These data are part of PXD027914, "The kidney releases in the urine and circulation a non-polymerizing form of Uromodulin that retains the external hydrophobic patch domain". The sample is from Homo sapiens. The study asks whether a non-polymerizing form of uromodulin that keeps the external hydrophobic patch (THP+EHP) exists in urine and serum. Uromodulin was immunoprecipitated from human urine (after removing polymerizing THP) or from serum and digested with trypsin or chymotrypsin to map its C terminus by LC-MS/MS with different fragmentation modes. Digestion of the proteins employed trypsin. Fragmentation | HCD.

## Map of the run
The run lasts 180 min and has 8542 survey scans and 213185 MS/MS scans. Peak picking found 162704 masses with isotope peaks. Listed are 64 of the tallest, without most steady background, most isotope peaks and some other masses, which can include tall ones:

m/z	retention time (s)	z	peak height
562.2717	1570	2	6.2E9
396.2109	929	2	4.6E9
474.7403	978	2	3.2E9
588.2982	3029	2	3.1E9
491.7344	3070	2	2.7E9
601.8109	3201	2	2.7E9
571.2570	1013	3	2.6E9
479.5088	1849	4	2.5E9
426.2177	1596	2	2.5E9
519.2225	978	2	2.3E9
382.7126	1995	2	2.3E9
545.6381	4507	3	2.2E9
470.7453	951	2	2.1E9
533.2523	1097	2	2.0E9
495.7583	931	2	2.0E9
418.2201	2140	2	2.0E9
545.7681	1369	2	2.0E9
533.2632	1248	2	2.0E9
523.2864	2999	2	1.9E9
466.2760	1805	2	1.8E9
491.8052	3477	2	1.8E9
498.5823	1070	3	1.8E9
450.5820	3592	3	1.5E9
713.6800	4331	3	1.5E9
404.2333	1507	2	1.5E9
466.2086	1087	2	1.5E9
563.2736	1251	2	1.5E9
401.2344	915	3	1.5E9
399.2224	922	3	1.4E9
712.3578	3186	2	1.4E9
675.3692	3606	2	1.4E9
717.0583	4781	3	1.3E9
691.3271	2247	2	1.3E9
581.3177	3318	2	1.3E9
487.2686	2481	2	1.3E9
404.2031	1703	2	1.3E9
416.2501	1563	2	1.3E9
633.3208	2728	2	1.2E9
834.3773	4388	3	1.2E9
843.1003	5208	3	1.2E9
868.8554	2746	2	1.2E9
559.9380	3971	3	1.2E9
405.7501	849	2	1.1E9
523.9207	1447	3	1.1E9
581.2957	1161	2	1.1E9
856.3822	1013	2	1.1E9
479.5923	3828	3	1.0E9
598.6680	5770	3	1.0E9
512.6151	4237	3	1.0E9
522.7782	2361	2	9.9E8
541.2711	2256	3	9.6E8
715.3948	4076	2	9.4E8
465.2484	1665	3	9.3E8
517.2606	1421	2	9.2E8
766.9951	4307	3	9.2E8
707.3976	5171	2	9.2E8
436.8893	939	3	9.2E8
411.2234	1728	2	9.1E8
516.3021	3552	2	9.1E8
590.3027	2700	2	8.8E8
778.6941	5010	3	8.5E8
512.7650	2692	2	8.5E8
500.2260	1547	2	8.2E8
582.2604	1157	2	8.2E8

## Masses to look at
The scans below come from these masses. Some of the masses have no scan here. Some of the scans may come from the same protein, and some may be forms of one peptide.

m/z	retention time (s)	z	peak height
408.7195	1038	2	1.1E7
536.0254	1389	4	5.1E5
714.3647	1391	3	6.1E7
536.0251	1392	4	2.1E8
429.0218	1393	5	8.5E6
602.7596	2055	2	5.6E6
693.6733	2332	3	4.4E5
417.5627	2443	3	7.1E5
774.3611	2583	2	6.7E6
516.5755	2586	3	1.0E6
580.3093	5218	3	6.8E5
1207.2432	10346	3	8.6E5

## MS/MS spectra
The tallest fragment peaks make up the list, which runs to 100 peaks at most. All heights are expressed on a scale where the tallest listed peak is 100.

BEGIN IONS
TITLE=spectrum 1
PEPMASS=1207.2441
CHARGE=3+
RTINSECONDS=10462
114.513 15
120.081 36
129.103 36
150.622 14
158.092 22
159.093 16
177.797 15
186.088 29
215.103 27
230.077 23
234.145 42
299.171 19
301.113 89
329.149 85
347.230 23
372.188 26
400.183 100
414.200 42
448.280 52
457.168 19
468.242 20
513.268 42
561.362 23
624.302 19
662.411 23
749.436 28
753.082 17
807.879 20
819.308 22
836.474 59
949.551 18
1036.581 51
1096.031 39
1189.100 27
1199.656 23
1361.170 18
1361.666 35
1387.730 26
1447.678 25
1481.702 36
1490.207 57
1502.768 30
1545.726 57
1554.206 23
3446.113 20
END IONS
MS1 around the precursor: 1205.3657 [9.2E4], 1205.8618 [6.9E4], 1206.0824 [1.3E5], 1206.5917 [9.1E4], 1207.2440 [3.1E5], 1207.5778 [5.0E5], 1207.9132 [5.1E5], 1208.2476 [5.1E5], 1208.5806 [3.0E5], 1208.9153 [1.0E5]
Sequence: VDNALQSGNSQESVTEQDSKDSTYSLSSTLTLSK - 99%
Source protein: Immunoglobulin kappa light chain (P0DOX7) (or a close relative)
Fragment assignments:
m/z 129.103: y1-H2O
m/z 158.092: int. NA-CO
m/z 186.088: int. NA
m/z 215.103: b2
m/z 230.077: int. DN
m/z 234.145: y2
m/z 299.171: int. NAL
m/z 301.113: int. DNA
m/z 329.149: b3
m/z 347.230: y3
m/z 372.188: a4
m/z 400.183: b4
m/z 414.200: int. DNAL
m/z 448.280: y4
m/z 513.268: b5
m/z 561.362: y5
m/z 624.302: b6-NH3
m/z 662.411: y6
m/z 749.436: y7
m/z 836.474: y8
m/z 949.551: y9
m/z 1036.581: y10
m/z 1096.031: y20++
m/z 1189.100: y22++
m/z 1199.656: y11
m/z 1361.170: y25++
m/z 1361.666: y25++ isotope
m/z 1387.730: y13
m/z 1481.702: y28-NH3++
m/z 1490.207: y28++
m/z 1502.768: y14
m/z 1545.726: y29-NH3++
m/z 1554.206: y29++

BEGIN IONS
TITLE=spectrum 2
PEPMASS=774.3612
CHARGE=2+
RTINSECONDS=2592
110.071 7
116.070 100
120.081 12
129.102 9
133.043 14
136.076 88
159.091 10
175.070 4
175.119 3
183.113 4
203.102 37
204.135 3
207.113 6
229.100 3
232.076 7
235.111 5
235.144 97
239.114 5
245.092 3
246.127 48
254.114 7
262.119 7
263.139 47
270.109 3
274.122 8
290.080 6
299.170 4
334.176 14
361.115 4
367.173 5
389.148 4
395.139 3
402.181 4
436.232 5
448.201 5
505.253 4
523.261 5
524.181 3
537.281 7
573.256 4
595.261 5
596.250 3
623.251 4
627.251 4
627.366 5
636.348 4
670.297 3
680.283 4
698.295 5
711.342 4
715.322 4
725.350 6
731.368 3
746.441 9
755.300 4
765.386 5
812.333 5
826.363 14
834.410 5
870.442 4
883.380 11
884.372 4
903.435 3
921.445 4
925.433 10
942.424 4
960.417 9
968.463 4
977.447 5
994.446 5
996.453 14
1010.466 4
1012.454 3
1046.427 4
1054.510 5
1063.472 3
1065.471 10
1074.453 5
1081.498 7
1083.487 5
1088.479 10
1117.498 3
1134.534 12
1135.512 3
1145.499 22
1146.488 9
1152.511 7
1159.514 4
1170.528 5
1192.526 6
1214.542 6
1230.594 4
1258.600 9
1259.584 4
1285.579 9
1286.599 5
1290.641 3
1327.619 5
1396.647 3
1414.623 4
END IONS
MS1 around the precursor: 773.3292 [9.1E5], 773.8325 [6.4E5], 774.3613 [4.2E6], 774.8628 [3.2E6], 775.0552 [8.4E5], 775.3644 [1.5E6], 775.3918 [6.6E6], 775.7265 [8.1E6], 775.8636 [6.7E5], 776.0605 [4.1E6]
Sequence: VYAC[Carbamidomethyl]EVTHQGLSSP - 99%
Source protein: Immunoglobulin kappa light chain (P0DOX7) (or a close relative)
Fragment assignments:
m/z 110.071: H immonium
m/z 116.070: y1
m/z 133.043: C(cam) immonium
m/z 136.076: Y immonium
m/z 175.070: int. SS
m/z 203.102: y2
m/z 232.076: int. AC[Carbamidomethyl]
m/z 235.144: a2
m/z 239.114: int. TH
m/z 263.139: b2
m/z 290.080: int. C[Carbamidomethyl]E
m/z 299.170: int. QGL
m/z 334.176: b3
m/z 361.115: int. AC[Carbamidomethyl]E
m/z 367.173: int. THQ
m/z 389.148: int. C[Carbamidomethyl]EV
m/z 395.139: int. YAC[Carbamidomethyl]
m/z 436.232: int. HQGL
m/z 524.181: int. YAC[Carbamidomethyl]E
m/z 573.256: b10++
m/z 623.251: b5
m/z 725.350: y7
m/z 942.424: b8-H2O
m/z 960.417: b8
m/z 1054.510: y10
m/z 1088.479: b9
m/z 1145.499: b10
m/z 1214.542: y11
m/z 1230.594: a11
m/z 1258.600: b11
m/z 1285.579: y12
m/z 1327.619: b12-H2O
m/z 1414.623: b13-H2O

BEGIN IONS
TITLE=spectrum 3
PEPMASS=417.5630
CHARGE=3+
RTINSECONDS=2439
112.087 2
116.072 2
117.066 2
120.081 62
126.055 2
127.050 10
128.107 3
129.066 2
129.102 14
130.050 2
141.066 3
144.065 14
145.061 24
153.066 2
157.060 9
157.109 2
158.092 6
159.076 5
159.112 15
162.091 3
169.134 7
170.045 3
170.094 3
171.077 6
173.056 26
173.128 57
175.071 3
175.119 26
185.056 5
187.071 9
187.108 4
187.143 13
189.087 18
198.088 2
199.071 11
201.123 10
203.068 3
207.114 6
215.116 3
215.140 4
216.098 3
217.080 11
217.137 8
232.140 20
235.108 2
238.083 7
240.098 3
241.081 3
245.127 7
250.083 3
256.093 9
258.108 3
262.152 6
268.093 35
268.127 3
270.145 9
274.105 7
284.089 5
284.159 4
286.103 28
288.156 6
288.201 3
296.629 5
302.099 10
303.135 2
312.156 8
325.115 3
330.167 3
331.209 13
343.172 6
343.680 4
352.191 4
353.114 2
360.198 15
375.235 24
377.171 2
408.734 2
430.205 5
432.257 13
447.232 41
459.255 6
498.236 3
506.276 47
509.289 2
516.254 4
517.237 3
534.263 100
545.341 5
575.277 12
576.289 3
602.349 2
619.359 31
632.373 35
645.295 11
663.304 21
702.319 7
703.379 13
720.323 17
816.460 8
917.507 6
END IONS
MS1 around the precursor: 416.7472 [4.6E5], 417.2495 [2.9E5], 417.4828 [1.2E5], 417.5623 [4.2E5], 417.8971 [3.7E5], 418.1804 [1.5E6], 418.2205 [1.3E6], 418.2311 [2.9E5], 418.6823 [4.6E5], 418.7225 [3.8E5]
Sequence: FSVTLKEDGVR - 90%
Source protein: Solute carrier family 25 member 3 (SLC25A3, Q00325)
Fragment assignments:
m/z 112.087: R-NH3 immonium
m/z 120.081: F immonium
m/z 157.109: y1-H2O
m/z 158.092: y1-NH3
m/z 175.119: y1
m/z 207.114: a2
m/z 235.108: b2
m/z 331.209: y3
m/z 343.680: y6-NH3++
m/z 352.191: y6++
m/z 408.734: y7++
m/z 459.255: y8++
m/z 575.277: y5
m/z 703.379: y6
m/z 816.460: y7
m/z 917.507: y8

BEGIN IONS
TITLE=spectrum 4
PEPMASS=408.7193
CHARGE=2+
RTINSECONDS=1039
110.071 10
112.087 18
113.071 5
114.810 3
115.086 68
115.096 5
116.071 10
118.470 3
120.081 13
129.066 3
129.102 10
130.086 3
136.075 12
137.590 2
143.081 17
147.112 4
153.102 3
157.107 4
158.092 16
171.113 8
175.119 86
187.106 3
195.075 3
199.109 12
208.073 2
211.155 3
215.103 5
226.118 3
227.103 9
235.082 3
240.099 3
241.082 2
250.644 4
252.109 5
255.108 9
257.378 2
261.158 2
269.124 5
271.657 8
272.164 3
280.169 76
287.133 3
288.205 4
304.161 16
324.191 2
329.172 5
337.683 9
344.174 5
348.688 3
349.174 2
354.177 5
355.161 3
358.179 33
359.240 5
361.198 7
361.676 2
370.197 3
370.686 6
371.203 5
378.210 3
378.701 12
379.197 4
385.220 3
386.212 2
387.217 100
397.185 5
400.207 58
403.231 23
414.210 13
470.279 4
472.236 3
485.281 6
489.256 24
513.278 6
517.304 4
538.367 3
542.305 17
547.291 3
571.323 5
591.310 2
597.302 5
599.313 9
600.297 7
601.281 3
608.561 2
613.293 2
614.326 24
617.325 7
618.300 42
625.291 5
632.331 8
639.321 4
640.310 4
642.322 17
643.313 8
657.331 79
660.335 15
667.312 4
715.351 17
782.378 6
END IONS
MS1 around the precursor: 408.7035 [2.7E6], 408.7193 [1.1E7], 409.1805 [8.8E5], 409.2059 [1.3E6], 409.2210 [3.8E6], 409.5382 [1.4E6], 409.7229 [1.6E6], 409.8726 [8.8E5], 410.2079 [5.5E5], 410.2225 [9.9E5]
Sequence: RAGEVER - 90%
Source protein: Plectin (PLEC, Q15149)
Fragment assignments:
m/z 112.087: R-NH3 immonium
m/z 157.107: y1-H2O
m/z 158.092: y1-NH3
m/z 175.119: y1
m/z 287.133: y2-NH3
m/z 304.161: y2
m/z 385.220: y3-H2O
m/z 386.212: a4
m/z 397.185: b4-NH3
m/z 400.207: prec-NH3++
m/z 403.231: y3
m/z 414.210: b4
m/z 485.281: a5
m/z 513.278: b5
m/z 614.326: a6
m/z 625.291: b6-NH3
m/z 642.322: b6
m/z 660.335: y6

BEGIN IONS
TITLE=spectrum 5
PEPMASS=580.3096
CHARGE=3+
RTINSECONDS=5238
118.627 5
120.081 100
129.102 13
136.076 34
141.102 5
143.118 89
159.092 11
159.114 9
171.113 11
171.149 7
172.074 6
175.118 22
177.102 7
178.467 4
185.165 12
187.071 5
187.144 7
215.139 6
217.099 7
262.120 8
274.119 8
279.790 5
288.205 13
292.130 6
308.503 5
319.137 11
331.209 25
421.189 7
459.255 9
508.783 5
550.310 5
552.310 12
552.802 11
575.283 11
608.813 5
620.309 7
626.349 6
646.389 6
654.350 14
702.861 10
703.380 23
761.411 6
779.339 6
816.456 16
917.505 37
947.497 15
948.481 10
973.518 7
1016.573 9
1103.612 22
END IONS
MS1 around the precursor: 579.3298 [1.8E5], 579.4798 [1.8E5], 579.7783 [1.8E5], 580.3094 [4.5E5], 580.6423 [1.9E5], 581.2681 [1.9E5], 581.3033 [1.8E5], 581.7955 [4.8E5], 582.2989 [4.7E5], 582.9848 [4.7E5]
Against scan 3, this peptide measures about 488.24 Da heavier. Shared peaks include scan 3's y1, y3, y5, y7, y8 and y8++.
Sequence: GIFNGFSVTLKEDGVR - 99%
Source protein: Solute carrier family 25 member 3 (SLC25A3, Q00325)
Fragment assignments:
m/z 120.081: F immonium
m/z 143.118: a2
m/z 171.113: b2
m/z 175.118: y1
m/z 187.144: int. TL-CO
m/z 215.139: int. TL
m/z 262.120: int. FN
m/z 274.119: int. GFS-H2O
m/z 292.130: int. GFS
m/z 331.209: y3
m/z 459.255: y8++
m/z 552.310: y10++
m/z 575.283: y5
m/z 654.350: y12++
m/z 702.861: y13-NH3++
m/z 816.456: y7
m/z 917.505: y8
m/z 1016.573: y9
m/z 1103.612: y10

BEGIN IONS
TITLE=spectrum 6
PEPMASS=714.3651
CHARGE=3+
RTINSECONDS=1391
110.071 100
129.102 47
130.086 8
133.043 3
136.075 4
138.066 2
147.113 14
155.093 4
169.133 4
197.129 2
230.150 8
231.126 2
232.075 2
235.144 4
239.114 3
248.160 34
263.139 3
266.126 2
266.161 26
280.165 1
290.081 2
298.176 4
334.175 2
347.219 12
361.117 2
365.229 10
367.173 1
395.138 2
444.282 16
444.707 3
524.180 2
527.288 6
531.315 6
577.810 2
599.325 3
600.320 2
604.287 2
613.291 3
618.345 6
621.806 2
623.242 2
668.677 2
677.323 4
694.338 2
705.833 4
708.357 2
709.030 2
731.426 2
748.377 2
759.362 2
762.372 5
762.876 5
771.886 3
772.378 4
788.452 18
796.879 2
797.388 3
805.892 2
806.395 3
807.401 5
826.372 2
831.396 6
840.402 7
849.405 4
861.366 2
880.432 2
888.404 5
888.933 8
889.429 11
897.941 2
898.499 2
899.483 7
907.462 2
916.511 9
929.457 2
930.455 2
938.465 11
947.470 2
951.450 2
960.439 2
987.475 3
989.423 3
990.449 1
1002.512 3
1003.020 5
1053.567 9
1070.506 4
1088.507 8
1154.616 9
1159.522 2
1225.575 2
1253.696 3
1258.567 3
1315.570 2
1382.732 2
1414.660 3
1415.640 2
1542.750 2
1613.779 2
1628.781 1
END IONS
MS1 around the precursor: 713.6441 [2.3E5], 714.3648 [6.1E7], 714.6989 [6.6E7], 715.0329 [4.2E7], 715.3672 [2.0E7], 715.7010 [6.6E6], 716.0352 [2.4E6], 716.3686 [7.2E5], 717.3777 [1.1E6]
Sequence: HKVYAC[Carbamidomethyl]EVTHQGLSSPVTK - 99%
Source protein: Immunoglobulin kappa light chain (P0DOX7) (or a close relative)
Fragment assignments:
m/z 110.071: H immonium
m/z 129.102: y1-H2O
m/z 130.086: y1-NH3
m/z 133.043: C(cam) immonium
m/z 136.075: Y immonium
m/z 147.113: y1
m/z 169.133: int. PV-CO
m/z 197.129: int. PV
m/z 230.150: y2-H2O
m/z 232.075: int. AC[Carbamidomethyl]
m/z 235.144: int. VY-CO
m/z 239.114: int. TH
m/z 248.160: y2
m/z 263.139: int. VY
m/z 266.126: int. HQ
m/z 266.161: b2
m/z 280.165: int. PVT-H2O
m/z 290.081: int. C[Carbamidomethyl]E
m/z 298.176: int. PVT
m/z 334.175: int. VYA
m/z 347.219: b3-H2O
m/z 361.117: int. AC[Carbamidomethyl]E
m/z 365.229: b3
m/z 367.173: int. THQ
m/z 395.138: int. YAC[Carbamidomethyl]
m/z 444.282: y4
m/z 444.707: b7++
m/z 524.180: int. YAC[Carbamidomethyl]E
m/z 527.288: y10++
m/z 531.315: y5
m/z 577.810: y11++
m/z 599.325: b5
m/z 604.287: b10-H2O++
m/z 613.291: b10++
m/z 618.345: y6
m/z 668.677: y18+++
m/z 677.323: b11++
m/z 705.833: b12++
m/z 708.357: prec-H2O+++
m/z 731.426: y7
m/z 759.362: b6
m/z 762.372: b13++
m/z 762.876: y14-H2O++
m/z 771.886: y14++
m/z 788.452: y8
m/z 796.879: b14-H2O++
m/z 797.388: b14-NH3++
m/z 805.892: b14++
m/z 806.395: b14++ isotope
m/z 807.401: y15++
m/z 840.402: b15-H2O++
m/z 849.405: b15++
m/z 888.404: b7
m/z 888.933: y16++
m/z 889.429: b16-NH3++
m/z 897.941: b16++
m/z 898.499: y9-H2O
m/z 899.483: y9-NH3
m/z 916.511: y9
m/z 929.457: y17-H2O++
m/z 938.465: y17++
m/z 947.470: b17++
m/z 987.475: b8
m/z 1002.512: y18++
m/z 1003.020: y18++ isotope
m/z 1053.567: y10
m/z 1070.506: b9-H2O
m/z 1088.507: b9
m/z 1154.616: y11
m/z 1225.575: b10
m/z 1253.696: y12
m/z 1382.732: y13
m/z 1542.750: y14
m/z 1613.779: y15

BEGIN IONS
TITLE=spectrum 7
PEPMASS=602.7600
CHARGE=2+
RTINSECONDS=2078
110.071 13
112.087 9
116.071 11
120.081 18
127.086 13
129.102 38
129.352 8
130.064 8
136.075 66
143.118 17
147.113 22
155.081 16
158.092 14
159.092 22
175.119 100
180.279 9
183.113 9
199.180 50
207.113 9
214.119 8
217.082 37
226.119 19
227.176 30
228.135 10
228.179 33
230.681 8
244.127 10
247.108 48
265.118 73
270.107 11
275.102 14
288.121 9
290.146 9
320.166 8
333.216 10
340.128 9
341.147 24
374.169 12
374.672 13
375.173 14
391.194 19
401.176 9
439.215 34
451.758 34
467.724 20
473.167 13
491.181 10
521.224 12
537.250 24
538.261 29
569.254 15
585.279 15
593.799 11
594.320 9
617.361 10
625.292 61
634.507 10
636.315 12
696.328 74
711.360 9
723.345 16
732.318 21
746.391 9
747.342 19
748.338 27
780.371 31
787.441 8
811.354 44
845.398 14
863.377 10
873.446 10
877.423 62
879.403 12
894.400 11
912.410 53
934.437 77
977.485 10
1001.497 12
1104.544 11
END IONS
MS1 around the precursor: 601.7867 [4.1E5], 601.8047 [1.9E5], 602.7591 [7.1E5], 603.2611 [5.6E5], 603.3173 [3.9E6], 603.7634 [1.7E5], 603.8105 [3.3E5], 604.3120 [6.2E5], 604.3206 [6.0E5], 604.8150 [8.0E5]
Sequence: unassigned

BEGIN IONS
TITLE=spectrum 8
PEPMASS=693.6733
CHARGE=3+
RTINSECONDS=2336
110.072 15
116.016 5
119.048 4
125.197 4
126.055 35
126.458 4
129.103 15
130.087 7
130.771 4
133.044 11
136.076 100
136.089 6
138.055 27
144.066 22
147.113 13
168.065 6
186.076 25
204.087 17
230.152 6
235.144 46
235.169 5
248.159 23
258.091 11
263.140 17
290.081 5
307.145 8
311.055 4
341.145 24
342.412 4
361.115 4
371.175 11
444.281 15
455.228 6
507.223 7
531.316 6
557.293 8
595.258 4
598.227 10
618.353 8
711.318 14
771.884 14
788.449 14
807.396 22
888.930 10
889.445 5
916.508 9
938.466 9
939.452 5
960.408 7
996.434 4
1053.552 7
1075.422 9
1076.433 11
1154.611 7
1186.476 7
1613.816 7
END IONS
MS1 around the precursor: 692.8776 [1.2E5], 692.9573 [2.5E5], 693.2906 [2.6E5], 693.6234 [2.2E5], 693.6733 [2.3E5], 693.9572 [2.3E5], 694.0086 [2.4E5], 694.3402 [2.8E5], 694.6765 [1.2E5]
Sequence: VYAC[Carbamidomethyl]EVTHQGLSSPVTK + O-linked sugar of composition HexNAc1 (+203.079 Da) (site open) - 90%
Source protein: Immunoglobulin kappa light chain (P0DOX7) (or a close relative)
Fragment assignments:
m/z 110.072: H immonium
m/z 129.103: y1-H2O
m/z 130.087: y1-NH3
m/z 133.044: C(cam) immonium
m/z 136.076: Y immonium
m/z 138.055: oxonium HexNAc fragment
m/z 144.066: oxonium HexNAc fragment
m/z 147.113: y1
m/z 168.065: oxonium HexNAc-2H2O
m/z 186.076: oxonium HexNAc-H2O
m/z 204.087: oxonium HexNAc
m/z 230.152: y2-H2O
m/z 235.144: a2
m/z 248.159: y2
m/z 263.140: b2
m/z 290.081: int. C[Carbamidomethyl]E
m/z 361.115: int. AC[Carbamidomethyl]E
m/z 444.281: y4
m/z 531.316: y5
m/z 618.353: y6
m/z 771.884: y14++
m/z 788.449: y8
m/z 807.396: y15++
m/z 888.930: y16++
m/z 916.508: y9
m/z 938.466: Y0++
m/z 960.408: b8
m/z 1053.552: y10
m/z 1154.611: y11
m/z 1613.816: y15

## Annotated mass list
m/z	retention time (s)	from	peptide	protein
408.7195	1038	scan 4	RAGEVER	PLEC
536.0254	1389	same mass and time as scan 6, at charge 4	HKVYAC[Carbamidomethyl]EVTHQGLSSPVTK	Immunoglobulin kappa light chain (P0DOX7) (or a close relative)
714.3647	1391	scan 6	HKVYAC[Carbamidomethyl]EVTHQGLSSPVTK	Immunoglobulin kappa light chain (P0DOX7) (or a close relative)
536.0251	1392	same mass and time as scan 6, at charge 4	HKVYAC[Carbamidomethyl]EVTHQGLSSPVTK	Immunoglobulin kappa light chain (P0DOX7) (or a close relative)
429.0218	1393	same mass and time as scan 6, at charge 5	HKVYAC[Carbamidomethyl]EVTHQGLSSPVTK	Immunoglobulin kappa light chain (P0DOX7) (or a close relative)
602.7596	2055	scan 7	unassigned	-
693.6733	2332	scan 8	VYAC[Carbamidomethyl]EVTHQGLSSPVTK with O-linked sugar of composition HexNAc1 (+203.079 Da); the site is not settled	Immunoglobulin kappa light chain (P0DOX7) (or a close relative)
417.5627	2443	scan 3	FSVTLKEDGVR	SLC25A3
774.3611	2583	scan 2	VYAC[Carbamidomethyl]EVTHQGLSSP	Immunoglobulin kappa light chain (P0DOX7) (or a close relative)
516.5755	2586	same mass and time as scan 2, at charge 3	VYAC[Carbamidomethyl]EVTHQGLSSP	Immunoglobulin kappa light chain (P0DOX7) (or a close relative)
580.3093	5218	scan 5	GIFNGFSVTLKEDGVR	SLC25A3
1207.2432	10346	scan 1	VDNALQSGNSQESVTEQDSKDSTYSLSSTLTLSK	Immunoglobulin kappa light chain (P0DOX7) (or a close relative)

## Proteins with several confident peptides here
- Scans 1, 2, 6 and 8: 4 peptides of Immunoglobulin kappa light chain (P0DOX7). These scans cover residues 150-183 and 189-207 of its 214 residues. Each could also come from a close relative.
- Scans 3 and 5: 2 peptides of Solute carrier family 25 member 3 (SLC25A3, Q00325). These scans cover residues 102-117 of its 362 residues.